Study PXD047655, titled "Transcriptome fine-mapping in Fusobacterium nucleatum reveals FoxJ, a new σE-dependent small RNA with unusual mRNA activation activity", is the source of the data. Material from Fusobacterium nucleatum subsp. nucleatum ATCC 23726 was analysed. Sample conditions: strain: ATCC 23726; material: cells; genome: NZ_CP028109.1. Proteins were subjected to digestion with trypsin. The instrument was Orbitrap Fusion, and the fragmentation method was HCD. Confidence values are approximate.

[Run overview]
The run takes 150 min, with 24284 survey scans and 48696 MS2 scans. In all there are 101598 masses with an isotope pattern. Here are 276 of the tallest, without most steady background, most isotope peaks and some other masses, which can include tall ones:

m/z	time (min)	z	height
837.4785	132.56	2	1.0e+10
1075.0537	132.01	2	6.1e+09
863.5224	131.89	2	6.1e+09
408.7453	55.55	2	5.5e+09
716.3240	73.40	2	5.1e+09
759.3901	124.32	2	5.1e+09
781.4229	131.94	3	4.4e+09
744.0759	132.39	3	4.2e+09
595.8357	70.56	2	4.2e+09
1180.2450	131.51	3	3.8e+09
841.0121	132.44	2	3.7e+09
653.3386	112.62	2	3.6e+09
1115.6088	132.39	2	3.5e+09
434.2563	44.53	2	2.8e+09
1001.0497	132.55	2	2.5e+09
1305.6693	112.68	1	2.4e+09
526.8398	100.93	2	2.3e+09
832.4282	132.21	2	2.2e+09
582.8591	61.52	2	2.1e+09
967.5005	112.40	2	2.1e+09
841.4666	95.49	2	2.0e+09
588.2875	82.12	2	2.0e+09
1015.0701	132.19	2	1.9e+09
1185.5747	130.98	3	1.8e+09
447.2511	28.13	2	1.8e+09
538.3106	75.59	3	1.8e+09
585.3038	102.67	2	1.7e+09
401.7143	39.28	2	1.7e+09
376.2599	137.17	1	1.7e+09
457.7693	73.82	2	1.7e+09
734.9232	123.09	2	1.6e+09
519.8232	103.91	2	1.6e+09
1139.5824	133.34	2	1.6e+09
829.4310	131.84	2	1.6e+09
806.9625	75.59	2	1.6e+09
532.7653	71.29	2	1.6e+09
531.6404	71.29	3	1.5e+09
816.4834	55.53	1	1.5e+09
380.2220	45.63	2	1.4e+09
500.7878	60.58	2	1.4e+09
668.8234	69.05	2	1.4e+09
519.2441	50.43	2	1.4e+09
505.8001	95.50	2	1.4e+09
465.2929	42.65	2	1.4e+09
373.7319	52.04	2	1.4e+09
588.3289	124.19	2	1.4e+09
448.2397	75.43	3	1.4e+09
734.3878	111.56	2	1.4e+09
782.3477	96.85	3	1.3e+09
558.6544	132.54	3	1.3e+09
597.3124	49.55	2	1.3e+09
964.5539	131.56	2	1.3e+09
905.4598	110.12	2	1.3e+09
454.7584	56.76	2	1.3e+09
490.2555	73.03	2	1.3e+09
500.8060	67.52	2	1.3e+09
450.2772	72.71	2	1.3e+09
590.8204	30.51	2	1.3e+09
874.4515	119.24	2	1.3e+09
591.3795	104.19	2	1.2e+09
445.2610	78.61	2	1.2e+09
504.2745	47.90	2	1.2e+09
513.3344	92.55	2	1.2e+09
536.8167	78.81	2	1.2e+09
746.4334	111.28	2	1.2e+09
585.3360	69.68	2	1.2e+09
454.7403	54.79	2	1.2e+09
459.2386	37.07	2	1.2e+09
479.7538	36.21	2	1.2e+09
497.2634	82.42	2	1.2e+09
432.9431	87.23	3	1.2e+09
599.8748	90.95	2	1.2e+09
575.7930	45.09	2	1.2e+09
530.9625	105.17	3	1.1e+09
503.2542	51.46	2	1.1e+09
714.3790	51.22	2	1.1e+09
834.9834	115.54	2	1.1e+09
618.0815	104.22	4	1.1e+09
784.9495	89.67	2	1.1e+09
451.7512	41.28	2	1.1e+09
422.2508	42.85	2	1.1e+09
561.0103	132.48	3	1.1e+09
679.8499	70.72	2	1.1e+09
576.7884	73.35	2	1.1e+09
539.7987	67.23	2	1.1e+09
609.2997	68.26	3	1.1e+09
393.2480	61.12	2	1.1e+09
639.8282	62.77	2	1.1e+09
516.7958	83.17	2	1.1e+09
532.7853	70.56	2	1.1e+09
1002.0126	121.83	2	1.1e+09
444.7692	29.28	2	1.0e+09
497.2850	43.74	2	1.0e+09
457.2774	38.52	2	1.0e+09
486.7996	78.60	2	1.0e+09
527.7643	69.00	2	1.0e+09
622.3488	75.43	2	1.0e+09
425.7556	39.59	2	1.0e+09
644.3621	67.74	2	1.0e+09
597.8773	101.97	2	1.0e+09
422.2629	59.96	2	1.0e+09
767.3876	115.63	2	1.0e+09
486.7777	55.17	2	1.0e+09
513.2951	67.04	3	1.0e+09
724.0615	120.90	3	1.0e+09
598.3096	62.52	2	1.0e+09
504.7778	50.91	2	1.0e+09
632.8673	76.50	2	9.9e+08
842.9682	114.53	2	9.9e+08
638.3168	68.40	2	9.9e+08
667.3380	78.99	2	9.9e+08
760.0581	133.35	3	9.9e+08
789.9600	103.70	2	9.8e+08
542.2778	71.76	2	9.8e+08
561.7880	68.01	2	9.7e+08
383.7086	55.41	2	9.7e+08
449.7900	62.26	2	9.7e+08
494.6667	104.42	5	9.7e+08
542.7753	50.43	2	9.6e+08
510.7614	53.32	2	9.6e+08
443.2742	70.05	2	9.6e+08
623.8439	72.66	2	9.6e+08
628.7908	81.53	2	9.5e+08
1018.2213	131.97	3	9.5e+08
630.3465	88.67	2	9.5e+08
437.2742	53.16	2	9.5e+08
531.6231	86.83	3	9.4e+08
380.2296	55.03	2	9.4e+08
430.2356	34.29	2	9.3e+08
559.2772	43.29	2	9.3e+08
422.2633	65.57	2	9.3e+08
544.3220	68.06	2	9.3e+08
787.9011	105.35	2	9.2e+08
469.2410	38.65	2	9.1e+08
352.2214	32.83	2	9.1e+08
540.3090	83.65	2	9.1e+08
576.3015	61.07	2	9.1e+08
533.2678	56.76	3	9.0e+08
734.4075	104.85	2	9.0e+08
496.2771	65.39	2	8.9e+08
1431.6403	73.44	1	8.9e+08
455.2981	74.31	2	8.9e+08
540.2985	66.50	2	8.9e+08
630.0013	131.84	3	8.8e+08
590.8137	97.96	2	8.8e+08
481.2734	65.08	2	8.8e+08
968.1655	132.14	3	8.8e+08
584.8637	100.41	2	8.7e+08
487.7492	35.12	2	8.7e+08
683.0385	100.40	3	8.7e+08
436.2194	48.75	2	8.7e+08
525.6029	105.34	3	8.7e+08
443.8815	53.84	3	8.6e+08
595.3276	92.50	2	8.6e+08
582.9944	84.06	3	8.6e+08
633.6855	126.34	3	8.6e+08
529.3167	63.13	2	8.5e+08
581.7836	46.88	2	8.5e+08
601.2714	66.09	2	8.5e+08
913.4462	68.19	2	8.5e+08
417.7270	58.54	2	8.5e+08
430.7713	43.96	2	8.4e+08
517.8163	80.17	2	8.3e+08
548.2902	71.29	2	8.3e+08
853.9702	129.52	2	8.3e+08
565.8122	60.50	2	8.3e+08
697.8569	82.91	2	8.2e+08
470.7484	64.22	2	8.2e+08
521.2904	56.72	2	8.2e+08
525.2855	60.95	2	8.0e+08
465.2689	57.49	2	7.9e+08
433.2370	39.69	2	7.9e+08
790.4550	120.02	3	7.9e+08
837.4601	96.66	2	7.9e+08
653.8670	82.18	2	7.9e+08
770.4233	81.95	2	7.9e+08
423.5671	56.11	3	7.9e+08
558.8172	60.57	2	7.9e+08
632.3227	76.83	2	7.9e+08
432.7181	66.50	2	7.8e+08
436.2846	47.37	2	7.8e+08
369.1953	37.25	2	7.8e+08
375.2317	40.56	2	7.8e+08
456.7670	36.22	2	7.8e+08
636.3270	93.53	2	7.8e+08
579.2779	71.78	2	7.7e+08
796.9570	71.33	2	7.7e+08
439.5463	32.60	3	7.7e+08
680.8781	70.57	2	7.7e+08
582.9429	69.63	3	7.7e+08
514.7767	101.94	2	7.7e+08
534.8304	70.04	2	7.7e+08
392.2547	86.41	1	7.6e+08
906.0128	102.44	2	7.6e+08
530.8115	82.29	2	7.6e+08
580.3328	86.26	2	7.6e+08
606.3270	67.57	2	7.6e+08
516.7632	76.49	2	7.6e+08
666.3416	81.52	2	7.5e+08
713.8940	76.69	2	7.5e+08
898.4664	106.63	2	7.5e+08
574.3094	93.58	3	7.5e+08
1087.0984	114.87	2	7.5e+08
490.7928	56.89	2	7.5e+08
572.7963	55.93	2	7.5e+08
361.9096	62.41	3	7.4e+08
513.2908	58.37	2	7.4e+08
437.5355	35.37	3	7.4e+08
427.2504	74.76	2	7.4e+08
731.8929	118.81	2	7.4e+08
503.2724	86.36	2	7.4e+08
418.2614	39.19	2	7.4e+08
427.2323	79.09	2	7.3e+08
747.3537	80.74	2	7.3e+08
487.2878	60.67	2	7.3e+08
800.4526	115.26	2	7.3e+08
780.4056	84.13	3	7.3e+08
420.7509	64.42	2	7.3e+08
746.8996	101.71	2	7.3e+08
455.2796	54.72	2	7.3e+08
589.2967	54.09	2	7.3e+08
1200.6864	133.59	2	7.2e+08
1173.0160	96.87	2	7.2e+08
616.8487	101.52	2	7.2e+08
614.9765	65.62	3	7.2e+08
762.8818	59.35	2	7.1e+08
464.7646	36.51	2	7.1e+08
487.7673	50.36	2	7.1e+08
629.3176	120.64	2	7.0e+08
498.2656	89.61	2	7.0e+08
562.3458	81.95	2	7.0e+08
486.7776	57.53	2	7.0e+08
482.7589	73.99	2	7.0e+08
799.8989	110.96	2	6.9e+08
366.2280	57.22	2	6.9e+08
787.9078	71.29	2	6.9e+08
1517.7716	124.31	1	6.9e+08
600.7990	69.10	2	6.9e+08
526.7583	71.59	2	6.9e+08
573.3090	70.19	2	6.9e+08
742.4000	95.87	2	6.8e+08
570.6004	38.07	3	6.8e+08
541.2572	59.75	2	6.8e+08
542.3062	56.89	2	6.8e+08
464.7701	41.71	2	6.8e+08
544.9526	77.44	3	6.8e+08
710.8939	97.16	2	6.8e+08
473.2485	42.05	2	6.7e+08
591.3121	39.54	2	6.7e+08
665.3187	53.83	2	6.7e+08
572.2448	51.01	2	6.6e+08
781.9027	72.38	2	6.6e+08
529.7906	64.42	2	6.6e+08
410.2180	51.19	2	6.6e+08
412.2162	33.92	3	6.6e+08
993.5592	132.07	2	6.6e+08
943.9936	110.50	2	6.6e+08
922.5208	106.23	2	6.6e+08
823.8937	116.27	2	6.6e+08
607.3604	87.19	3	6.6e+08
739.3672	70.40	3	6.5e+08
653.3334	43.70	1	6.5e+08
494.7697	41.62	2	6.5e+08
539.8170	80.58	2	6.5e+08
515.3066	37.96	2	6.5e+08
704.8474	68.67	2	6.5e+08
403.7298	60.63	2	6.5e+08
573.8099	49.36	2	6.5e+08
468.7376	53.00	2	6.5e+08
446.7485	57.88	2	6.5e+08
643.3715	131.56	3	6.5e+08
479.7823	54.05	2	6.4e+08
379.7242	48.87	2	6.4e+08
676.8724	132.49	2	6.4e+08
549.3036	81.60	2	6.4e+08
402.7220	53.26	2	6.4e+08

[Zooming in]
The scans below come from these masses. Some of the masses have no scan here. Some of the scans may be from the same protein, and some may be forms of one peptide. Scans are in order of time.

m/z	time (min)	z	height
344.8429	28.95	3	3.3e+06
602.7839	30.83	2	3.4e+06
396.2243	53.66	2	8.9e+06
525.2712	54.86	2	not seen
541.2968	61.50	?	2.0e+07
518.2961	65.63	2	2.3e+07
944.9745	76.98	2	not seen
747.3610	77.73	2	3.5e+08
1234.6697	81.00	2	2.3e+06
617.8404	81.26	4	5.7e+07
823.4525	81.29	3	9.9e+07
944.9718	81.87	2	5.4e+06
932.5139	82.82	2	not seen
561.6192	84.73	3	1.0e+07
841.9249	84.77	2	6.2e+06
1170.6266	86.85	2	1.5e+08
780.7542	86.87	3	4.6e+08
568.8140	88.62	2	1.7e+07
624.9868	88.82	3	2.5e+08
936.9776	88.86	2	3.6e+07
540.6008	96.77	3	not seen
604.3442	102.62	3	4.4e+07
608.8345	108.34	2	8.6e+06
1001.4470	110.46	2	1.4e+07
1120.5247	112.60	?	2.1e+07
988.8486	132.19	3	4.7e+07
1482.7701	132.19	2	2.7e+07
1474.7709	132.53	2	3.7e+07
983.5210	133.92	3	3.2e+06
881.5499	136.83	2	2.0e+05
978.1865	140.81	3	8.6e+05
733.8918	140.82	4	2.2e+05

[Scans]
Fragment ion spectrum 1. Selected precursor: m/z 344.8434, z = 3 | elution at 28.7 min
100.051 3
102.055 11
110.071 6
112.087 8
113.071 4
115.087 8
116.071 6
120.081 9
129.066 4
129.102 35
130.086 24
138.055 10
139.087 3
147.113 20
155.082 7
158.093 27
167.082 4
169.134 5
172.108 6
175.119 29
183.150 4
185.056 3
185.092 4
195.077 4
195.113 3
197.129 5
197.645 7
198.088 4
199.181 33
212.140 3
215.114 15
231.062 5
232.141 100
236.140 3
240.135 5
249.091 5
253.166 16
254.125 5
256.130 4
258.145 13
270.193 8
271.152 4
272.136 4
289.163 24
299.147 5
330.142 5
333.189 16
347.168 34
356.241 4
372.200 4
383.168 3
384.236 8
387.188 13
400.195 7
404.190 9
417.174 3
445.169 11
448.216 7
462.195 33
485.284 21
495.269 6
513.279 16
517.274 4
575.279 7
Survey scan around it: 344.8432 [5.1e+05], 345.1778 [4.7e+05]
Explained peaks: nothing assigned
ID: not identified

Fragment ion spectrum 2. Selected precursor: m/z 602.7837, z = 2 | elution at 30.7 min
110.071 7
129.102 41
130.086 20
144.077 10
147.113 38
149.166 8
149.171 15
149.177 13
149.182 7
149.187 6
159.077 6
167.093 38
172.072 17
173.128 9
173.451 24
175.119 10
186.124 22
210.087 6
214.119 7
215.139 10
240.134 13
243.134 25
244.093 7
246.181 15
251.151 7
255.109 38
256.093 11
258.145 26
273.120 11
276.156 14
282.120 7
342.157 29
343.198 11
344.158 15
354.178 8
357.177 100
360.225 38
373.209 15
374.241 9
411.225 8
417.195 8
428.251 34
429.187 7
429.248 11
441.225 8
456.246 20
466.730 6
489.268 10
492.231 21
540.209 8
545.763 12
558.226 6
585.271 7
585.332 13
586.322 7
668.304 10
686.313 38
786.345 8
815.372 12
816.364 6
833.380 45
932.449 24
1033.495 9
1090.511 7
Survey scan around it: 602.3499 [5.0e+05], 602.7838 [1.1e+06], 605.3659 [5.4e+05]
Explained peaks: nothing assigned
ID: unidentified

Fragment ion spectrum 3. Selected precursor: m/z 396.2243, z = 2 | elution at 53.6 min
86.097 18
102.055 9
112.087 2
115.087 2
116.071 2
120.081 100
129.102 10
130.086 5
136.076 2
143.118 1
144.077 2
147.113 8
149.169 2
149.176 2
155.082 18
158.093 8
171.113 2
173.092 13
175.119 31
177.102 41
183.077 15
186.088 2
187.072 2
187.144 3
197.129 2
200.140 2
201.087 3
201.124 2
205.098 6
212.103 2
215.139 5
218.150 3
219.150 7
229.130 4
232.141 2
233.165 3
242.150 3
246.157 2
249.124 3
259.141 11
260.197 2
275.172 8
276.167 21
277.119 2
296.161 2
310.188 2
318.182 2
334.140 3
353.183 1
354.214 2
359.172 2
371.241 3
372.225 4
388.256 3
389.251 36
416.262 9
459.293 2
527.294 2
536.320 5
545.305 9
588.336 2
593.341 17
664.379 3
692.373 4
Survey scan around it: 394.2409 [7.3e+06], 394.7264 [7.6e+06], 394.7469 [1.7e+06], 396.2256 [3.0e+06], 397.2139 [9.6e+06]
Explained peaks: y1 = 175.119 | y2 = 246.157 | y4 = 416.262 | y5 = 545.305 | y6 = 692.373 | y1-NH3 = 158.093 | y5-H2O = 527.294 | a2 = 219.150 | GIA internal = 242.150 | FEG internal = 334.140 | imm. L/I = 86.097 | imm. E = 102.055 | imm. R-NH3 = 112.087 | imm. F = 120.081
ID: VFEGIAR, 95%
Source protein: Biotin--[acetyl-CoA-carboxylase] ligase (birA, D5REZ3)

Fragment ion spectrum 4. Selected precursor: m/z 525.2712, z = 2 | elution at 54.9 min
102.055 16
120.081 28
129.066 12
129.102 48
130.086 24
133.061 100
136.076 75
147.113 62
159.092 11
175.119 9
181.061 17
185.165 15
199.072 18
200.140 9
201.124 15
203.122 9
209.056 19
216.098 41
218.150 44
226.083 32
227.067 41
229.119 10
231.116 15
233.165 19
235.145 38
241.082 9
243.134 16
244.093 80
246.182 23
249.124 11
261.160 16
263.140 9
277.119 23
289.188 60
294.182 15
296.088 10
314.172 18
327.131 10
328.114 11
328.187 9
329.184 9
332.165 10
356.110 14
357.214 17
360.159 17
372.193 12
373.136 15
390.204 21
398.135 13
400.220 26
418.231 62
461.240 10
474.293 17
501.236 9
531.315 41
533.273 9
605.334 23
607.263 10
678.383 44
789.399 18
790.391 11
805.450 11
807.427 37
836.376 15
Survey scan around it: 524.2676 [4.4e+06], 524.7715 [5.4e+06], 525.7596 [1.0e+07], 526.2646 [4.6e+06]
Explained peaks: nothing assigned
ID: not identified
Part of the spectrum fits: DQEFIEAAK [z=2] - y1 = 147.113 | y2 = 218.150 | b2 = 244.093 | y3 = 289.188 | b3 = 373.136 | y4 = 418.231 | y5 = 531.315 | y6 = 678.383 | y7 = 807.427

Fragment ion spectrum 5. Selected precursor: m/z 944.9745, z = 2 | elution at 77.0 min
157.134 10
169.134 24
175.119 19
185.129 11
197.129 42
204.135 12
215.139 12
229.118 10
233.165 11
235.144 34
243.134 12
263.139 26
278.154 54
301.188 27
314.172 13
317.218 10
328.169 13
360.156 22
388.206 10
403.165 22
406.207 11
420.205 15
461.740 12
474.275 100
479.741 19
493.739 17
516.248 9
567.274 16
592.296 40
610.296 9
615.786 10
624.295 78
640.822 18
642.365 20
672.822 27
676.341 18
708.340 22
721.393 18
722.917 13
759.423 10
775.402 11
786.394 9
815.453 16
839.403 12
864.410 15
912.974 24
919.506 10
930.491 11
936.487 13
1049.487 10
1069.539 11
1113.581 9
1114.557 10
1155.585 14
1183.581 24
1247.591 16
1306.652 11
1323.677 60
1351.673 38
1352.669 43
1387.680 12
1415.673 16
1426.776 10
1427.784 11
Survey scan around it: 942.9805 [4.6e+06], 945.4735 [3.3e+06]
Explained peaks: y2 = 278.154 | y4 = 474.275 | y6 = 642.365 | b7 = 839.403 | b8^2 = 493.739 | b9^2 = 567.274 | b10 = 1247.591 | b10^2 = 624.295 | b11^2 = 672.822 | b12 = 1415.673 | b12^2 = 708.340 | b7-CH4SO = 775.402 | b9-CH4SO = 1069.539 | b10-CH4SO = 1183.581 | b10-NH3^2 = 615.786 | b12-CH4SO = 1351.673 | a12 = 1387.680 | prec-CH4SO^2 = 912.974 | PVM internal = 328.169 | b12-CH4SO+i = 1352.669
ID: RPMIGM(+15.99)HFFNPAPVMK, 65%; else RPM(+15.99)IGMHFFNPAPVMK, 20%
The site of the modification is ambiguous.
Source protein: 3-hydroxyacyl-CoA dehydrogenase, NAD binding domain protein (hbd, D5RAC0)

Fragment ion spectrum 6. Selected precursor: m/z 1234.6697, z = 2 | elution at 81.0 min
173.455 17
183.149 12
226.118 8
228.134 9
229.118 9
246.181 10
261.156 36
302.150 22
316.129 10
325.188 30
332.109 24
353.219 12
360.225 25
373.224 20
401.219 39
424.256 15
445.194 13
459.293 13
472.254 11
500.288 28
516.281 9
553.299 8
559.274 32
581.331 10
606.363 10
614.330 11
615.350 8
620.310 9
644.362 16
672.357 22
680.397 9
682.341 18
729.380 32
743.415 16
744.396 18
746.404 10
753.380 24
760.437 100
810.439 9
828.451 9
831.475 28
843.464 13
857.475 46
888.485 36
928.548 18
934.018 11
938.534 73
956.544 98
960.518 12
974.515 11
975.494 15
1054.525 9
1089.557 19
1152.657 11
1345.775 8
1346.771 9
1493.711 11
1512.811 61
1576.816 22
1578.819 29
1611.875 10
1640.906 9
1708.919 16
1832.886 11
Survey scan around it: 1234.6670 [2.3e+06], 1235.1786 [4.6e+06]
Explained peaks: y2 = 261.156 | y3 = 360.225 | y4 = 459.293 | y5 = 606.363 | y7 = 760.437 | y8 = 831.475 | y9 = 960.518 | y10 = 1089.557 | y14 = 1512.811 | y15 = 1611.875 | b5 = 559.274 | b6 = 672.357 | b7 = 729.380 | b8 = 857.475 | b9 = 956.544 | b11 = 1152.657 | b16 = 1708.919 | y7-NH3 = 743.415 | b9-H2O = 938.534 | b14-NH3^2 = 746.404 | b15-H2O^2 = 810.439 | a6 = 644.362 | a9 = 928.548 | APG internal = 226.118 | VQ internal = 228.134 | DI internal = 229.118 | PGF internal = 302.150 | PVQ internal = 325.188 | SED internal = 332.109 | PGFV internal = 401.219 | VPVQ internal = 424.256 | SEDI internal = 445.194 | PGFVV internal = 500.288 | PVQVE internal = 553.299 | PGFVVN internal = 614.330 | PVQVEE internal = 682.341
ID: KVSEDIGKVPVQVEEAPGFVVNK, 99%
Source protein: 3-hydroxyacyl-CoA dehydrogenase, NAD binding domain protein (hbd, D5RAC0)

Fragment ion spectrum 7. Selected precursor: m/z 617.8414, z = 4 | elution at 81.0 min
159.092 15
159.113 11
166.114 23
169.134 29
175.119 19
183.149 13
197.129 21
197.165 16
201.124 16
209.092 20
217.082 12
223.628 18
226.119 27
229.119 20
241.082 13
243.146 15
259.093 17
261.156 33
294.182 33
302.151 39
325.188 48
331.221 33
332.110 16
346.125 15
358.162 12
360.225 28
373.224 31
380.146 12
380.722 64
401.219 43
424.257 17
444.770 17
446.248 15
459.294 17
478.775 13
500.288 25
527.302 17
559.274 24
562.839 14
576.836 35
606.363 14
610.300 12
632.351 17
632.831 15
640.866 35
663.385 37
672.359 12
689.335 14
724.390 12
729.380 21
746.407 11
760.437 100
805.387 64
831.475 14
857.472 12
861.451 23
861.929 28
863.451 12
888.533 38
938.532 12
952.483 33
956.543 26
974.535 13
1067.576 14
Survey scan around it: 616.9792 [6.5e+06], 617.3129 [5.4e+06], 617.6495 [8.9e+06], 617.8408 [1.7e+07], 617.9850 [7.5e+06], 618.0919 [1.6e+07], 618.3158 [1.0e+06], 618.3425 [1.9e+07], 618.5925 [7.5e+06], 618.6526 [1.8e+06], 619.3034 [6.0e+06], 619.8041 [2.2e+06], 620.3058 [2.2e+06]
The same neutral mass as scan 6, in a different charge state and at about the same time. Recurring here: that scan's b8, b9, y2, y3, y4, y5, y7 and y8.
Explained peaks: y2 = 261.156 | y3 = 360.225 | y4 = 459.294 | y5 = 606.363 | y6 = 663.385 | y7 = 760.437 | y7^2 = 380.722 | y8 = 831.475 | b5 = 559.274 | b6 = 672.359 | b7 = 729.380 | b8 = 857.472 | b9 = 956.543 | b9^2 = 478.775 | b10^2 = 527.302 | b11^2 = 576.836 | b12^2 = 640.866 | y2-H2O = 243.146 | b9-H2O = 938.532 | b12-NH3^2 = 632.351 | b14-NH3^2 = 746.407 | APG internal = 226.119 | PGF internal = 302.151 | PVQ internal = 325.188 | SED internal = 332.110 | EDI internal = 358.162 | PGFV internal = 401.219 | VPVQ internal = 424.257 | PGFVV internal = 500.288
ID: KVSEDIGKVPVQVEEAPGFVVNK, 99%
Source protein: 3-hydroxyacyl-CoA dehydrogenase, NAD binding domain protein (hbd, D5RAC0)

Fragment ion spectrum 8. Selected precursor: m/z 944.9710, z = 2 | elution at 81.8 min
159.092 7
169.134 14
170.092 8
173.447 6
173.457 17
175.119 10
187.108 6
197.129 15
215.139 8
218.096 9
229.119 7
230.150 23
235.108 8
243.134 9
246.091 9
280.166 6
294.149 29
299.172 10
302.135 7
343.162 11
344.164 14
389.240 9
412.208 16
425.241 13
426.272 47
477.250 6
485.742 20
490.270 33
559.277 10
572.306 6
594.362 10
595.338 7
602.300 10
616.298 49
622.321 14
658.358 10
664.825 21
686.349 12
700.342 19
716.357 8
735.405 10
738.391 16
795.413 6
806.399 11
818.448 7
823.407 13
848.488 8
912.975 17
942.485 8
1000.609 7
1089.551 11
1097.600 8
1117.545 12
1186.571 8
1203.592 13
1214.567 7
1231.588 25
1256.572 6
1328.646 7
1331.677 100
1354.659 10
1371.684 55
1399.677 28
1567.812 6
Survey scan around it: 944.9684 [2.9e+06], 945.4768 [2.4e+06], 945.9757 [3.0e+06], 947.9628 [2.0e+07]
Explained peaks: y2 = 294.149 | y4 = 490.270 | y6 = 658.358 | y10 = 1203.592 | y10^2 = 602.300 | b6 = 686.349 | b7 = 823.407 | b8^2 = 485.742 | b9 = 1117.545 | b9^2 = 559.277 | b10 = 1231.588 | b10^2 = 616.298 | b11 = 1328.646 | b11^2 = 664.825 | b12 = 1399.677 | b12^2 = 700.342 | y2-CH4SO = 230.150 | y4-CH4SO = 426.272 | y6-CH4SO = 594.362 | y10-NH3 = 1186.571 | b10-NH3 = 1214.567 | a7 = 795.413 | a9 = 1089.551 | a12 = 1371.684 | prec-CH4SO^2 = 912.975 | PVM(+15.99) internal = 344.164
ID: RPMIGMHFFNPAPVM(+15.99)K, 99%
Source protein: 3-hydroxyacyl-CoA dehydrogenase, NAD binding domain protein (hbd, D5RAC0)

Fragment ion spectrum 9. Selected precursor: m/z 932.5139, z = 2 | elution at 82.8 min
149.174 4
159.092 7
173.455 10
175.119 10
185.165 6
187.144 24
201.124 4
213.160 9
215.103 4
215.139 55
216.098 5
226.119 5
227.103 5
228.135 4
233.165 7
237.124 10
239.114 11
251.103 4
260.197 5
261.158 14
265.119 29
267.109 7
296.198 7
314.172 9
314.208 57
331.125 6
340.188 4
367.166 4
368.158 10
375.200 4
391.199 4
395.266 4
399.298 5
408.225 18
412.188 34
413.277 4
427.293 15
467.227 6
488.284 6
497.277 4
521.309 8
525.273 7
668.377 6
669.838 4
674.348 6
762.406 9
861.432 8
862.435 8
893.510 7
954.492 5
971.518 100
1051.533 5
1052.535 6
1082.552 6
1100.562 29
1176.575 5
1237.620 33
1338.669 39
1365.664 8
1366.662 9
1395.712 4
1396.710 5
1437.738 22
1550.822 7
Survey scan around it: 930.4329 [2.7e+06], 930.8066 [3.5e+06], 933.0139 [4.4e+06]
Explained peaks: y1 = 175.119 | y3 = 375.200 | y4 = 488.284 | y6 = 674.348 | y9 = 971.518 | y10 = 1100.562 | y11 = 1237.620 | y12 = 1338.669 | y12^2 = 669.838 | y13 = 1437.738 | y14 = 1550.822 | b2 = 215.139 | b3 = 314.208 | b4 = 427.293 | b8 = 893.510 | y9-NH3 = 954.492 | y10-H2O = 1082.552 | b3-H2O = 296.198 | a2 = 187.144 | a4 = 399.298 | IV-CO internal = 185.165 | VT internal = 201.124 | IV internal = 213.160 | EP internal = 227.103 | TH internal = 239.114 | HE internal = 267.109 | EIA internal = 314.172 | THE internal = 368.158 | VIVT internal = 413.277 | VTHE internal = 467.227
ID: TIVIVTHEPSIGEIAER, 99%
Source protein: ABC transporter, ATP-binding protein (HMPREF0397_1342, D5RDQ7)

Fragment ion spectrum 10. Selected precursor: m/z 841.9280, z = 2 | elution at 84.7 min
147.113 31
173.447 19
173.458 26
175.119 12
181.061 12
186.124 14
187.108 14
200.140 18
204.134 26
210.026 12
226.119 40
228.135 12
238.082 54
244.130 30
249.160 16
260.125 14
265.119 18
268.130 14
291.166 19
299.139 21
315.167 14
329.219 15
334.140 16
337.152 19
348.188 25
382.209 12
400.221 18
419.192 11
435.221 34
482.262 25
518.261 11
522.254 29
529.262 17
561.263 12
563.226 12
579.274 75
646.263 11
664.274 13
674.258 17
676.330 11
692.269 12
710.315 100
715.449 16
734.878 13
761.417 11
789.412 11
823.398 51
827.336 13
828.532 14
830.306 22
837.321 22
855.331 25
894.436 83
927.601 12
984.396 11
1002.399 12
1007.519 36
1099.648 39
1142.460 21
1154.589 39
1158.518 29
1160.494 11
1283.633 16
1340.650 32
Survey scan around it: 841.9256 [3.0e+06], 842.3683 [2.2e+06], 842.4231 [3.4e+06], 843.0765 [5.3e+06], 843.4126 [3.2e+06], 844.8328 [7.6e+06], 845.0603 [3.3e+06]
Explained peaks: y1 = 147.113 | y2 = 204.134 | y3 = 291.166 | y4 = 348.188 | y5 = 435.221 | y6 = 522.254 | y7 = 579.274 | y8 = 710.315 | y9 = 823.398 | y10 = 894.436 | y11 = 1007.519 | y12 = 1154.589 | y13 = 1283.633 | y14 = 1340.650 | y15^2 = 734.878 | b4 = 400.221 | b5 = 529.262 | b6 = 676.330 | b7 = 789.412 | y2-H2O = 186.124 | y7-H2O = 561.263 | b4-H2O = 382.209 | a2 = 187.108 | a7 = 761.417 | DK internal = 244.130 | KGE internal = 315.167 | GEF internal = 334.140
ID: VDKGEFLAIMGSSGSGK, 99%
Source protein: ABC transporter, ATP-binding protein (HMPREF0397_1342, D5RDQ7)

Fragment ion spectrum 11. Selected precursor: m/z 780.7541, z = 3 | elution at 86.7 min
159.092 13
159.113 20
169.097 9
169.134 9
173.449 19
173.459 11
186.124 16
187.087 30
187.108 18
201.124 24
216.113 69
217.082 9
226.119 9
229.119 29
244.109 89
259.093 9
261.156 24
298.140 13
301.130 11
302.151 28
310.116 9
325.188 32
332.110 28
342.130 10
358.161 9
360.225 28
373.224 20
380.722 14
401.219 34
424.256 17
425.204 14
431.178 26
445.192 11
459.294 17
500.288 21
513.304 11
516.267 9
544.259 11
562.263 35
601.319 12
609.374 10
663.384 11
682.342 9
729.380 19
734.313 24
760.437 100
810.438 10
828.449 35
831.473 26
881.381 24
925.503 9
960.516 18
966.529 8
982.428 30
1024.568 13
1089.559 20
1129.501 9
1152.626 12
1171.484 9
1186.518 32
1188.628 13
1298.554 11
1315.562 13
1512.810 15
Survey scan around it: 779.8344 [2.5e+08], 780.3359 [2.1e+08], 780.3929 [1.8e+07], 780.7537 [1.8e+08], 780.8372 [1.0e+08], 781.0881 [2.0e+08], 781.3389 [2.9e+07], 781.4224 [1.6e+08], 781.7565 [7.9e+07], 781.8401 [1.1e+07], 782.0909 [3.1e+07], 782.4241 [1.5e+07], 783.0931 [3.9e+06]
Compared with scan 6, this peptide measures about 128.08 Da lighter. Shared peaks include scan 6's y2, y3, y4, y7, y8, y9, y10 and y14. Moved by the same mass: scan 6's b5 to 431.178 (b4 here), b8 to 729.380 (b7 here), b9 to 828.449 (b8 here), b11 to 1024.568 (b10 here).
Explained peaks: y2 = 261.156 | y3 = 360.225 | y4 = 459.294 | y6 = 663.384 | y7 = 760.437 | y7^2 = 380.722 | y8 = 831.473 | y9 = 960.516 | y10 = 1089.559 | y11 = 1188.628 | y14 = 1512.810 | b2 = 187.108 | b4 = 431.178 | b5 = 544.259 | b7 = 729.380 | b8 = 828.449 | b9 = 925.503 | b10 = 1024.568 | b11 = 1152.626 | b2-H2O = 169.097 | b3-H2O = 298.140 | b8-H2O = 810.438 | a2 = 159.113 | a5 = 516.267 | APG internal = 226.119 | PGF internal = 302.151 | PVQ internal = 325.188 | SED internal = 332.110 | EDI internal = 358.161 | PGFV internal = 401.219 | VPVQ internal = 424.256 | SEDI internal = 445.192 | PGFVV internal = 500.288 | PVQVEE internal = 682.342
ID: VSEDIGKVPVQVEEAPGFVVNK, 99%
Source protein: 3-hydroxyacyl-CoA dehydrogenase, NAD binding domain protein (hbd, D5RAC0)
Probably co-isolated: GWEGFTFGDHYDK [z=2] - b2 = 244.109 | y3 = 425.204 | y4 = 562.263 | y6 = 734.313 | y7 = 881.381 | y8 = 982.428 | y9 = 1129.501 | y10 = 1186.518 | y11 = 1315.562

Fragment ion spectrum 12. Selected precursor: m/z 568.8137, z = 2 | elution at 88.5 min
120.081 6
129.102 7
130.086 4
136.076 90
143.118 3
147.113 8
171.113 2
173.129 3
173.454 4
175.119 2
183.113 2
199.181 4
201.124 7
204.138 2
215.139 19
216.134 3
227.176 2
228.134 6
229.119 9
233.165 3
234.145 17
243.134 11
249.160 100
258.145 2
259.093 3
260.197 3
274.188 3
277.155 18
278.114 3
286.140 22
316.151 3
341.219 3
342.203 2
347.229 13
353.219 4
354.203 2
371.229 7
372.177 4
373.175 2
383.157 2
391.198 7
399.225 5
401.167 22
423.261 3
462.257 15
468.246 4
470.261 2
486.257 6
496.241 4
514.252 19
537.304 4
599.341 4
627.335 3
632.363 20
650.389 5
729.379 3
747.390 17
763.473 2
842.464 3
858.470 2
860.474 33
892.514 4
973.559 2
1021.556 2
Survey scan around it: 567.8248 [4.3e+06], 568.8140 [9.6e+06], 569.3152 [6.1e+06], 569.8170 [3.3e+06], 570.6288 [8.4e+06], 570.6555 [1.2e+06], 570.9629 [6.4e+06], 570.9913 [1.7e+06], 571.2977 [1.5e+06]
Explained peaks: y1 = 147.113 | y2 = 234.145 | y3 = 347.229 | y4 = 462.257 | y6 = 632.363 | y7 = 747.390 | y8 = 860.474 | y9 = 973.559 | b2 = 277.155 | y1-H2O = 129.102 | y1-NH3 = 130.086 | y2-H2O = 216.134 | y7-H2O = 729.379 | y8-H2O = 842.464 | a2 = 249.160 | GI-CO internal = 143.118 | GI internal = 171.113 | IS-CO internal = 173.129 | IS-H2O internal = 183.113 | IL-CO internal = 199.181 | IS internal = 201.124 | IL internal = 227.176 | LD internal = 229.119 | LDG internal = 286.140 | DIS internal = 316.151 | ILD internal = 342.203 | ILDG internal = 399.225 | DGID internal = 401.167 | imm. Y = 136.076
ID: YILDGIDISK, 99%
Source protein: ABC transporter, ATP-binding protein (HMPREF0397_1342, D5RDQ7)
Probably co-isolated: IEEIINYIK [z=2] - b2 = 243.134 | y2 = 260.197 | b3 = 372.177 | y3 = 423.261 | y4 = 537.304 | y5 = 650.389 | y6 = 763.473 | y7 = 892.514 | y8 = 1021.556

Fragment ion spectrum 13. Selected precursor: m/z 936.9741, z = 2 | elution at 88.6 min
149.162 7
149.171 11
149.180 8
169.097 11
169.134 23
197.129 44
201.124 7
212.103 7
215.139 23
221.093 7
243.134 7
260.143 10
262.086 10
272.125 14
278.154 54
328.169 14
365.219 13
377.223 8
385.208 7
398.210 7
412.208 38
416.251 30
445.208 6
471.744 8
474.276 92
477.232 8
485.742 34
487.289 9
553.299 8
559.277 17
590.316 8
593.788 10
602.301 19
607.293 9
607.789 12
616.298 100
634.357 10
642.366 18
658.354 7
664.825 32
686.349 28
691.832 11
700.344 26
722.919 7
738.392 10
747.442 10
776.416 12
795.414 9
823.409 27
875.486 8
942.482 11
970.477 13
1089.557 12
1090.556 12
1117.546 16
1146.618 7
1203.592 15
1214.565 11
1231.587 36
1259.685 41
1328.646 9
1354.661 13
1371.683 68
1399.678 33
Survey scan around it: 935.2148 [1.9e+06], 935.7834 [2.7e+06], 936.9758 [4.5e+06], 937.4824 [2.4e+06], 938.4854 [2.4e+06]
Compared with scan 8, the neutral mass is about 15.99 Da lighter. Recurring here: scan 8's b9, b9^2, b10, b10^2, b11, b11^2, b12 and b12^2. Shifted by that mass: that scan's y2 to 278.154, y4 to 474.276, y6 to 642.366.
Explained peaks: y2 = 278.154 | y3 = 377.223 | y4 = 474.276 | y6 = 642.366 | b6 = 686.349 | b7 = 823.409 | b8 = 970.477 | b8^2 = 485.742 | b9 = 1117.546 | b9^2 = 559.277 | b10 = 1231.587 | b10^2 = 616.298 | b11 = 1328.646 | b11^2 = 664.825 | b12 = 1399.678 | b12^2 = 700.344 | y2-H2O = 260.143 | b8-NH3^2 = 477.232 | b10-NH3 = 1214.565 | b10-H2O^2 = 607.293 | b10-NH3^2 = 607.789 | b12-NH3^2 = 691.832 | a6 = 658.354 | a7 = 795.414 | a8 = 942.482 | a9 = 1089.557 | a10 = 1203.592 | a12 = 1371.683 | PA internal = 169.097 | PV-CO internal = 169.134 | PV internal = 197.129 | NP internal = 212.103 | PVM internal = 328.169 | PAPV internal = 365.219 | a9+i = 1090.556
ID: RPMIGMHFFNPAPVMK, 99%
Source protein: 3-hydroxyacyl-CoA dehydrogenase, NAD binding domain protein (hbd, D5RAC0)

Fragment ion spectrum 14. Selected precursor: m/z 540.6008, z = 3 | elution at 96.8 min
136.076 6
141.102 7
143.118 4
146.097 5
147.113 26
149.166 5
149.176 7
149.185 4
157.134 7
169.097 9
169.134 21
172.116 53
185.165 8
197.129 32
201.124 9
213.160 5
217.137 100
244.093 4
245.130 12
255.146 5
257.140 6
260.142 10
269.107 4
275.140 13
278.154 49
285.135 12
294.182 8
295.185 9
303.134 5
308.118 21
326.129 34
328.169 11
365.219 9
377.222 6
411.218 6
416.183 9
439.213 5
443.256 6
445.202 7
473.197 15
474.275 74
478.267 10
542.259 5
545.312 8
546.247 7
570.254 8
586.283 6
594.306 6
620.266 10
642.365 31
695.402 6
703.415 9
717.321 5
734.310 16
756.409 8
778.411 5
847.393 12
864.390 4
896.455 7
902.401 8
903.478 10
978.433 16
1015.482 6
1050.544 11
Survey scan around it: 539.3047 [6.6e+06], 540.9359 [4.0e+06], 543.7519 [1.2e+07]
Compared with scan 13, this peptide measures about 253.15 Da lighter. Shared peaks include that scan's y2, y3, y4 and y6. Shifted by that mass: scan 13's b7 to 570.254 (b5 here), b8 to 717.321 (b6 here), b9 to 864.390 (b7 here), b10 to 978.433 (b8 here).
Explained peaks: y1 = 147.113 | y2 = 278.154 | y3 = 377.222 | y4 = 474.275 | y5 = 545.312 | y6 = 642.365 | y7 = 756.409 | y8 = 903.478 | y9 = 1050.544 | y10^2 = 594.306 | b2 = 245.130 | b5 = 570.254 | b6 = 717.321 | b7 = 864.390 | b8 = 978.433 | y2-H2O = 260.142 | a2 = 217.137 | a5 = 542.259 | PA-CO internal = 141.102 | PA internal = 169.097 | PV-CO internal = 169.134 | PV internal = 197.129 | HF-CO internal = 257.140 | MH internal = 269.107 | HF internal = 285.135 | GMH internal = 326.129 | PVM internal = 328.169 | PAPV internal = 365.219 | IGMH internal = 439.213 | GMHF internal = 473.197 | HFFN internal = 546.247
ID: MIGMHFFNPAPVMK, 99%
Source protein: 3-hydroxyacyl-CoA dehydrogenase, NAD binding domain protein (hbd, D5RAC0)

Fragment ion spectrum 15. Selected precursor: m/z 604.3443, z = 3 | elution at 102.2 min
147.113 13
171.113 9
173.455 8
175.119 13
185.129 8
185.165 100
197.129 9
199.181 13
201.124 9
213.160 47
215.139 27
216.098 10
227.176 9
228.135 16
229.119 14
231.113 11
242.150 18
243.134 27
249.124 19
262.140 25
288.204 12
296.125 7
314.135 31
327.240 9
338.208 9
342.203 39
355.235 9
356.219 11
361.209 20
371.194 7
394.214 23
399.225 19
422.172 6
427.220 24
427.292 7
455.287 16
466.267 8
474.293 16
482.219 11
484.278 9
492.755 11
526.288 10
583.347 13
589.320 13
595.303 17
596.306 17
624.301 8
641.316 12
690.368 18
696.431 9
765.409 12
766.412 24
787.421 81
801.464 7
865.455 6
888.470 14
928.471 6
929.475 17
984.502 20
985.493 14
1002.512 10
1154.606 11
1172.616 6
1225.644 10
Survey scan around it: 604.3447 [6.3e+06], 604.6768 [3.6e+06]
Explained peaks: y1 = 147.113 | y2 = 262.140 | y3 = 361.209 | y4 = 474.293 | y5 = 589.320 | y6 = 690.368 | y7 = 787.421 | y7^2 = 394.214 | y8 = 888.470 | y9 = 1002.512 | y11 = 1172.616 | b2 = 213.160 | b3 = 342.203 | b4 = 455.287 | b7 = 696.431 | y9-H2O = 984.502 | y9-NH3 = 985.493 | y9-H2O^2 = 492.755 | y11-H2O = 1154.606 | y12-H2O = 1225.644 | a2 = 185.165 | a4 = 427.292 | GL internal = 171.113 | IA internal = 185.129 | II-CO internal = 199.181 | VE-CO internal = 201.124 | EI-CO internal = 215.139 | NT internal = 216.098 | II internal = 227.176 | LN internal = 228.135 | VE internal = 229.119 | IAG internal = 242.150 | EI internal = 243.134 | PTD-H2O internal = 296.125 | PTD internal = 314.135 | EII-H2O internal = 338.208 | IIAG internal = 355.235 | EII internal = 356.219 | PTDI internal = 427.220 | PTDIV internal = 526.288 | PTDIVD internal = 641.316
ID: LVEIIAGLNTPTDIVDK, 98%
Source protein: 3-hydroxyacyl-CoA dehydrogenase, NAD binding domain protein (hbd, D5RAC0)

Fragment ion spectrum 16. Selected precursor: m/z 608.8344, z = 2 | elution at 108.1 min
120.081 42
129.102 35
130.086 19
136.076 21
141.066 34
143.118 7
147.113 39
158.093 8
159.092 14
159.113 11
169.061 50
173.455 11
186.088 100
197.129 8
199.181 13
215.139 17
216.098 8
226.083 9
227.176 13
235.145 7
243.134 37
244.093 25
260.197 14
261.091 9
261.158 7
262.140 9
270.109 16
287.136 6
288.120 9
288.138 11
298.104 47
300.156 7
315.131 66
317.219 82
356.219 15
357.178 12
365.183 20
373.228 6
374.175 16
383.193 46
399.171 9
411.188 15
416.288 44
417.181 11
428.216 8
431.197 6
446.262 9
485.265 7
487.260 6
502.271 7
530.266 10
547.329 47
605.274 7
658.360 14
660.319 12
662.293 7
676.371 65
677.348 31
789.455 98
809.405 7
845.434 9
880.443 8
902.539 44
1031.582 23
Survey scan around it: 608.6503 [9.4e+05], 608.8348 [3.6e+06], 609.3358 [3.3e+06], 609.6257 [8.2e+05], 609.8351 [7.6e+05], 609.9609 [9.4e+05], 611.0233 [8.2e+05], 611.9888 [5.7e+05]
Explained peaks: y1 = 147.113 | y2 = 260.197 | y3 = 317.219 | y4 = 416.288 | y5 = 547.329 | y6 = 676.371 | y7 = 789.455 | y8 = 902.539 | y9 = 1031.582 | b2 = 186.088 | b3 = 315.131 | b4 = 428.216 | y1-H2O = 129.102 | y1-NH3 = 130.086 | y6-H2O = 658.360 | b2-NH3 = 169.061 | b3-NH3 = 298.104 | b4-NH3 = 411.188 | a2 = 158.093 | a3 = 287.136 | LL-CO internal = 199.181 | EL-CO internal = 215.139 | NE-CO internal = 216.098 | NE-H2O internal = 226.083 | LL internal = 227.176 | EL internal = 243.134 | NE internal = 244.093 | EM internal = 261.091 | MVG internal = 288.138 | ELL internal = 356.219 | NEL internal = 357.178 | LEM internal = 374.175 | EMVG internal = 417.181 | ELLE internal = 485.265 | LLEM internal = 487.260
ID: ANELLEMVGLK, 99%
Source protein: ABC transporter, ATP-binding protein (HMPREF0397_1342, D5RDQ7)
Probably co-isolated: KMGFVNPAVAFSEALDK [z=3] - y2 = 262.140 | y4 = 446.262 | b6 = 677.348 | y7 = 809.405 | b8 = 845.434 | y8 = 880.443

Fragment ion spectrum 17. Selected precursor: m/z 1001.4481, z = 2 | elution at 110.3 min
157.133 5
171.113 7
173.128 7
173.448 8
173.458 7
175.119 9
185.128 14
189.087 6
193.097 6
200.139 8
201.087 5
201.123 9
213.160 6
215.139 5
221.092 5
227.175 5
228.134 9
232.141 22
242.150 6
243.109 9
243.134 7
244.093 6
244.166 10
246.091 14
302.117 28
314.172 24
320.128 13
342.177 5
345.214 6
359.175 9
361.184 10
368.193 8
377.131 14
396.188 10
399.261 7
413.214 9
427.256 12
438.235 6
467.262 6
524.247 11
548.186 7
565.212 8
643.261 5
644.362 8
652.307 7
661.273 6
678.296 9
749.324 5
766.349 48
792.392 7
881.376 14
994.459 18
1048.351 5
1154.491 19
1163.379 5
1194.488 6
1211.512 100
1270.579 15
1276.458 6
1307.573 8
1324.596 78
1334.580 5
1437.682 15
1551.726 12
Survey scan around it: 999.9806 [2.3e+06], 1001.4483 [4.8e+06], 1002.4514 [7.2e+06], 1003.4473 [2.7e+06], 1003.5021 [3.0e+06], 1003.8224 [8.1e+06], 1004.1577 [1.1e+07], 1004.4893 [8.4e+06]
Explained peaks: y1 = 175.119 | y2 = 232.141 | y3 = 361.184 | y4 = 524.247 | y5 = 652.307 | y6 = 766.349 | y7 = 881.376 | y8 = 994.459 | y9 = 1154.491 | y10 = 1211.512 | y11 = 1324.596 | y12 = 1437.682 | y13 = 1551.726 | b2 = 189.087 | b3 = 320.128 | b5 = 565.212 | b6 = 678.296 | y6-NH3 = 749.324 | y10-NH3 = 1194.488 | y11-NH3 = 1307.573 | b3-H2O = 302.117 | b5-NH3 = 548.186 | b6-NH3 = 661.273 | LG internal = 171.113 | NI-CO internal = 200.139 | IL internal = 227.175 | NI internal = 228.134 | NQ internal = 243.109 | MN internal = 246.091 | MNI internal = 359.175 | MMN internal = 377.131
ID: STMMNILGC(+57.02)LDNQYEGR, 99%
Source protein: ABC transporter, ATP-binding protein (HMPREF0397_1342, D5RDQ7)

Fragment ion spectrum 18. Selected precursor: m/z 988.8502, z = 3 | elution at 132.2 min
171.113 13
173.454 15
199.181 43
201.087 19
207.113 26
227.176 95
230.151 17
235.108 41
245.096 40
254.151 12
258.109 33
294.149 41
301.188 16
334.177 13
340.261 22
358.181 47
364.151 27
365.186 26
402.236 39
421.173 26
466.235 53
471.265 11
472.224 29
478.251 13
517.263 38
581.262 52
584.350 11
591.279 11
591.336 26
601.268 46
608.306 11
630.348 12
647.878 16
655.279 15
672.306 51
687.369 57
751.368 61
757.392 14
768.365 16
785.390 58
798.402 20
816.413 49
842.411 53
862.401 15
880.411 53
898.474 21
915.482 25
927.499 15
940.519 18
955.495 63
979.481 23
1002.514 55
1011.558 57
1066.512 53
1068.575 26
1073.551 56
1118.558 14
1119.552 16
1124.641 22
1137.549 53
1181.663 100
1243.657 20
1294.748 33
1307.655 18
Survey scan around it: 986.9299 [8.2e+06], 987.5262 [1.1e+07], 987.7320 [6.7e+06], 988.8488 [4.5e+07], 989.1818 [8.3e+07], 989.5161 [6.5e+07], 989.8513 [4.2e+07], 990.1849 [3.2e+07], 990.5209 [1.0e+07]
Explained peaks: y2 = 294.149 | y3 = 365.186 | y4 = 466.235 | y5 = 581.262 | y7 = 751.368 | y8 = 880.411 | y9 = 979.481 | y10 = 1066.512 | y11 = 1137.549 | y13 = 1307.655 | b2 = 227.176 | b3 = 340.261 | b5 = 584.350 | b8 = 940.519 | b9 = 1011.558 | b10 = 1124.641 | b11 = 1181.663 | b12 = 1294.748 | y2-CH4SO = 230.151 | y3-CH4SO = 301.188 | y4-CH4SO = 402.236 | y5-CH4SO = 517.263 | y6-CH4SO = 630.348 | y7-CH4SO = 687.369 | y8-CH4SO = 816.413 | y8-H2O = 862.401 | y9-CH4SO = 915.482 | y10-CH4SO = 1002.514 | y11-CH4SO = 1073.551 | y13-CH4SO = 1243.657 | a2 = 199.181 | IG internal = 171.113 | EA internal = 201.087 | YA-CO internal = 207.113 | YA internal = 235.108 | PM(+15.99) internal = 245.096 | AEG internal = 258.109 | GIY internal = 334.177 | IPM(+15.99) internal = 358.181 | YAE internal = 364.151 | YAEG internal = 421.173 | LIPM(+15.99) internal = 471.265 | PM(+15.99)IN internal = 472.224 | PM(+15.99)INE internal = 601.268 | PM(+15.99)INEA internal = 672.306
ID: ILIPM(+15.99)INEAIGIYAEGIASVEGIDTAM(+15.99)K, 99%
Source protein: 3-hydroxyacyl-CoA dehydrogenase, NAD binding domain protein (hbd, D5RAC0)

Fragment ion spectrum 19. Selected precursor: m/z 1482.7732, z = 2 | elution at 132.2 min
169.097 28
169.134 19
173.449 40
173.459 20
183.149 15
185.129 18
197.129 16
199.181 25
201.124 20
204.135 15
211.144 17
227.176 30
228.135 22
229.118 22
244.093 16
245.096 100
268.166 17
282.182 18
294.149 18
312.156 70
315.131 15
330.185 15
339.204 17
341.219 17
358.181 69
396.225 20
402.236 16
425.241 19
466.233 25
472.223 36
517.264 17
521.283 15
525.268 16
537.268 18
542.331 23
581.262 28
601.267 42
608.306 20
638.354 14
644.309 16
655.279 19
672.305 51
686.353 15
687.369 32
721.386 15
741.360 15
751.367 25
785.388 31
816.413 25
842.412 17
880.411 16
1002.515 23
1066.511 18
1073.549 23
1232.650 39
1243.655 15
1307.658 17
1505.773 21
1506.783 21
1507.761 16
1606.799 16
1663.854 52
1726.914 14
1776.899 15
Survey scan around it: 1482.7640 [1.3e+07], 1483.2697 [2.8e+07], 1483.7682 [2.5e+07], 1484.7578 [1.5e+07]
Same neutral mass as scan 18, in a different charge state and at about the same time. Recurring here: that scan's b2, y2, y4, y5, y7, y8, y10 and y13.
Explained peaks: y2 = 294.149 | y4 = 466.233 | y5 = 581.262 | y7 = 751.367 | y8 = 880.411 | y10 = 1066.511 | y13 = 1307.658 | b2 = 227.176 | y4-CH4SO = 402.236 | y5-CH4SO = 517.264 | y7-CH4SO = 687.369 | y8-CH4SO = 816.413 | y10-CH4SO = 1002.515 | y11-CH4SO = 1073.549 | y13-CH4SO = 1243.655 | y16-CH4SO = 1606.799 | y18-CH4SO = 1776.899 | a2 = 199.181
ID: ILIPM(+15.99)INEAIGIYAEGIASVEGIDTAM(+15.99)K, 90%
Source protein: 3-hydroxyacyl-CoA dehydrogenase, NAD binding domain protein (hbd, D5RAC0)

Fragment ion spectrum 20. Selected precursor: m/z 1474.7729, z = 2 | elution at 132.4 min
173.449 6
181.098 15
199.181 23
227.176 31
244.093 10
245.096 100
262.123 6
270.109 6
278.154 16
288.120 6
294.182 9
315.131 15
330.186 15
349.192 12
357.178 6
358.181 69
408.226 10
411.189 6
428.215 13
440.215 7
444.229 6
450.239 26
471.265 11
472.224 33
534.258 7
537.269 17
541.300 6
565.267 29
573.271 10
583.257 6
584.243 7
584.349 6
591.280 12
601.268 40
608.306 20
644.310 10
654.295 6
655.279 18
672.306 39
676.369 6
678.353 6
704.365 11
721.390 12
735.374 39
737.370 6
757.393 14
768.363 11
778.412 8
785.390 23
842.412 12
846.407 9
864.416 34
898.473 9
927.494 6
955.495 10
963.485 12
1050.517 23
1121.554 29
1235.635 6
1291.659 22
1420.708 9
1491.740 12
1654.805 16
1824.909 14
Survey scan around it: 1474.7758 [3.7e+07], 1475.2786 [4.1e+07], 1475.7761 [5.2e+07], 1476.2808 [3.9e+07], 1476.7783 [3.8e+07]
Compared with scan 18, the neutral mass is about 16.00 Da lighter. Shared peaks include that scan's b2 and b5. Moved by the same mass: that scan's y2 to 278.154, y3 to 349.192, y4 to 450.239, y5 to 565.267, y7 to 735.374.
Explained peaks: y2 = 278.154 | y3 = 349.192 | y4 = 450.239 | y5 = 565.267 | y6 = 678.353 | y7 = 735.374 | y8 = 864.416 | y9 = 963.485 | y10 = 1050.517 | y11 = 1121.554 | y13 = 1291.659 | y14 = 1420.708 | y15 = 1491.740 | y16 = 1654.805 | y18 = 1824.909 | b2 = 227.176 | b5 = 584.349 | y8-H2O = 846.407 | y15-H2O^2 = 737.370 | a2 = 199.181 | DTA-H2O internal = 270.109 | DTA internal = 288.120 | NEA internal = 315.131 | INE internal = 357.178 | IPM(+15.99) internal = 358.181 | INEA internal = 428.215 | LIPM(+15.99) internal = 471.265 | PM(+15.99)IN internal = 472.224 | PM(+15.99)INE internal = 601.268 | PM(+15.99)INEA internal = 672.306
ID: ILIPM(+15.99)INEAIGIYAEGIASVEGIDTAMK, 99%
Source protein: 3-hydroxyacyl-CoA dehydrogenase, NAD binding domain protein (hbd, D5RAC0)

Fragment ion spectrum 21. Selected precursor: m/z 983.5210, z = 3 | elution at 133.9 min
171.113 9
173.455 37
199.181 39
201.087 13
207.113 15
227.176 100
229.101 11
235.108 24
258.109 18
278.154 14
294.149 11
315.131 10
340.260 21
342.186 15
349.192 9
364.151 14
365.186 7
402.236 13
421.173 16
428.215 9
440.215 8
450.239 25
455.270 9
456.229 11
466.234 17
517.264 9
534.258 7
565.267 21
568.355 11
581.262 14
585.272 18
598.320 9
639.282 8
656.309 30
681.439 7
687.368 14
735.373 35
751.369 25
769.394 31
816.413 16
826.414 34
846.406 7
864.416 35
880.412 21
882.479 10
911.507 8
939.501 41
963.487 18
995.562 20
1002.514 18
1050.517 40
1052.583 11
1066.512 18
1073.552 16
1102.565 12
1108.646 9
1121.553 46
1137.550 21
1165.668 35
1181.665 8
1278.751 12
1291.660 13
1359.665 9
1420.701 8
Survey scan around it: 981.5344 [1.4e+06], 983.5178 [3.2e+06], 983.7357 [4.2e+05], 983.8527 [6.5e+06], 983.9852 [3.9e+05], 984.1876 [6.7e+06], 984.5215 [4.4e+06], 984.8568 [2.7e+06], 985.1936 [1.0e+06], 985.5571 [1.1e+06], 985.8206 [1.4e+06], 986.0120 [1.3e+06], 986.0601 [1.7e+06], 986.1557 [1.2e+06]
The same neutral mass as scan 20, in a different charge state, but 2 min later. Recurring here: scan 20's y5, y7, y8, y9, y10, y11, y13 and y14.
Explained peaks: y2 = 278.154 | y3 = 349.192 | y4 = 450.239 | y5 = 565.267 | y7 = 735.373 | y8 = 864.416 | y9 = 963.487 | y10 = 1050.517 | y11 = 1121.553 | y13 = 1291.660 | y14 = 1420.701 | b2 = 227.176 | b3 = 340.260 | b11 = 1181.665 | y8-H2O = 846.406 | a2 = 199.181 | AEG internal = 258.109 | NEA internal = 315.131 | YAE internal = 364.151 | YAEG internal = 421.173 | INEA internal = 428.215
ID: ILIPM(+15.99)INEAIGIYAEGIASVEGIDTAMK, 90%; else ILIPMINEAIGIYAEGIASVEGIDTAM(+15.99)K, 5%
The site of the modification is ambiguous.
Source protein: 3-hydroxyacyl-CoA dehydrogenase, NAD binding domain protein (hbd, D5RAC0)

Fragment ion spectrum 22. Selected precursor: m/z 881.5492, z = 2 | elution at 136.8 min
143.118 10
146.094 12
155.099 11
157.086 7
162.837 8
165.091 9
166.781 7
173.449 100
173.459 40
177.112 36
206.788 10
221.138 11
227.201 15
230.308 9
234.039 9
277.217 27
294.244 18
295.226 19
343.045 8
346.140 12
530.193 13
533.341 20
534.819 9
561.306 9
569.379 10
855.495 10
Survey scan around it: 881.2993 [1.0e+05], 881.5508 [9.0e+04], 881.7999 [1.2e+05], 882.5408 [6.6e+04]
Explained peaks: nothing assigned
ID: unknown

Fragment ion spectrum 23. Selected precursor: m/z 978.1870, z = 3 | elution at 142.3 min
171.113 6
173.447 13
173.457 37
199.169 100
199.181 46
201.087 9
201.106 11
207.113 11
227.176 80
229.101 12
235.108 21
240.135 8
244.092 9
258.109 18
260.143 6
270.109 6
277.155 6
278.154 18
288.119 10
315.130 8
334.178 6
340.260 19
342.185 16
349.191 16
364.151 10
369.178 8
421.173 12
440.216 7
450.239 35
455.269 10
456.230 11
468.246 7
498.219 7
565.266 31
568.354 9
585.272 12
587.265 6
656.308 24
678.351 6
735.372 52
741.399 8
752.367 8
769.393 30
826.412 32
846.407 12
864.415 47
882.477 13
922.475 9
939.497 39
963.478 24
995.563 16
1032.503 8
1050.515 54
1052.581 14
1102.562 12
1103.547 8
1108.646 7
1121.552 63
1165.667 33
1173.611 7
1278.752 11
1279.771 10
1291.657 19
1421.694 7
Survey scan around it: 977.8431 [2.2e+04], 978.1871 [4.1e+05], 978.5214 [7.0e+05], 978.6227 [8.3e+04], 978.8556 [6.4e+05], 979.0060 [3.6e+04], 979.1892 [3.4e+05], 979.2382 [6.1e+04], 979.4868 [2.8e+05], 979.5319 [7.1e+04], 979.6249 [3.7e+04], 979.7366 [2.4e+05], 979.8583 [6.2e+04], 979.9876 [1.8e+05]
Compared with scan 20, the neutral mass is about 15.99 Da lighter. Shared peaks include that scan's y5, y6, y7, y8, y9, y10, y11 and y13. Shifted by that mass: scan 20's b5 to 568.354.
Explained peaks: y2 = 278.154 | y3 = 349.191 | y4 = 450.239 | y5 = 565.266 | y6 = 678.351 | y7 = 735.372 | y8 = 864.415 | y9 = 963.478 | y10 = 1050.515 | y11 = 1121.552 | y13 = 1291.657 | b2 = 227.176 | b3 = 340.260 | b5 = 568.354 | b9 = 995.563 | b10 = 1108.646 | b11 = 1165.667 | b12 = 1278.752 | y2-H2O = 260.143 | y8-H2O = 846.407 | y10-H2O = 1032.503 | y11-H2O = 1103.547 | a2 = 199.181 | IG internal = 171.113 | EA internal = 201.087 | PM-CO internal = 201.106 | YA-CO internal = 207.113 | PM internal = 229.101 | YA internal = 235.108 | NE internal = 244.092 | AEG internal = 258.109 | DTA-H2O internal = 270.109 | IY internal = 277.155 | DTA internal = 288.119 | NEA internal = 315.130 | GIY internal = 334.178 | IPM internal = 342.185 | YAE internal = 364.151 | YAEG internal = 421.173 | LIPM internal = 455.269 | PMIN internal = 456.230 | PMINE internal = 585.272 | PMINEA internal = 656.308
ID: ILIPMINEAIGIYAEGIASVEGIDTAMK, 99%
Source protein: 3-hydroxyacyl-CoA dehydrogenase, NAD binding domain protein (hbd, D5RAC0)

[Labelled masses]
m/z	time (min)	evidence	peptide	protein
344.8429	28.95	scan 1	no label	-
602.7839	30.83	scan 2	no label	-
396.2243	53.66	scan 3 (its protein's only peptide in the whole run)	VFEGIAR	birA (rests on one peptide)
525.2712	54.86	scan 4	no label	-
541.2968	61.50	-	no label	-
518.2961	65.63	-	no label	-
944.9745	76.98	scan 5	RPMIGM(+15.99)HFFNPAPVMK (site uncertain)	hbd
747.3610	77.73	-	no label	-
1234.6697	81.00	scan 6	KVSEDIGKVPVQVEEAPGFVVNK	hbd
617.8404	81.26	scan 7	KVSEDIGKVPVQVEEAPGFVVNK	hbd
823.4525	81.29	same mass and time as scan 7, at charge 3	KVSEDIGKVPVQVEEAPGFVVNK	hbd
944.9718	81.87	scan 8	RPMIGMHFFNPAPVM(+15.99)K	hbd
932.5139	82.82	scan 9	TIVIVTHEPSIGEIAER	ABC transporter, ATP-binding protein (D5RDQ7)
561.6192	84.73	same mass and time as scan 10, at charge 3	VDKGEFLAIMGSSGSGK	ABC transporter, ATP-binding protein (D5RDQ7)
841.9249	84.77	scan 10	VDKGEFLAIMGSSGSGK	ABC transporter, ATP-binding protein (D5RDQ7)
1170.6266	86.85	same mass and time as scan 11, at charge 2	VSEDIGKVPVQVEEAPGFVVNK	hbd
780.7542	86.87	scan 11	VSEDIGKVPVQVEEAPGFVVNK	hbd
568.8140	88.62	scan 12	YILDGIDISK	ABC transporter, ATP-binding protein (D5RDQ7)
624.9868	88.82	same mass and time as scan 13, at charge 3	RPMIGMHFFNPAPVMK	hbd
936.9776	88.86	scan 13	RPMIGMHFFNPAPVMK	hbd
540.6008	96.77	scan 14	MIGMHFFNPAPVMK	hbd
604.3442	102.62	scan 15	LVEIIAGLNTPTDIVDK	hbd
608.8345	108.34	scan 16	ANELLEMVGLK	ABC transporter, ATP-binding protein (D5RDQ7)
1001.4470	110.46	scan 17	STMMNILGC(+57.02)LDNQYEGR	ABC transporter, ATP-binding protein (D5RDQ7)
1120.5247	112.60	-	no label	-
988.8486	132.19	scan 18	ILIPM(+15.99)INEAIGIYAEGIASVEGIDTAM(+15.99)K	hbd
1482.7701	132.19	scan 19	ILIPM(+15.99)INEAIGIYAEGIASVEGIDTAM(+15.99)K	hbd
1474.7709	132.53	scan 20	ILIPM(+15.99)INEAIGIYAEGIASVEGIDTAMK	hbd
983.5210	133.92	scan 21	ILIPM(+15.99)INEAIGIYAEGIASVEGIDTAMK (site uncertain)	hbd
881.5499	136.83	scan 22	no label	-
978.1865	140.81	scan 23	ILIPMINEAIGIYAEGIASVEGIDTAMK	hbd
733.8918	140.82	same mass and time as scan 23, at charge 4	ILIPMINEAIGIYAEGIASVEGIDTAMK	hbd

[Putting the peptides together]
- Scans 5, 6, 7, 8, 11, 13, 14, 15, 18, 19, 20, 21 and 23: 6 peptides of 3-hydroxyacyl-CoA dehydrogenase, NAD binding domain protein (hbd, D5RAC0). These scans cover residues 129-161 and 164-214 of its 279 residues.
- Scans 9, 10, 12, 16 and 17: 5 peptides of ABC transporter, ATP-binding protein (HMPREF0397_1342, D5RDQ7). These scans cover residues 29-72, 123-133 and 194-210 of its 220 residues.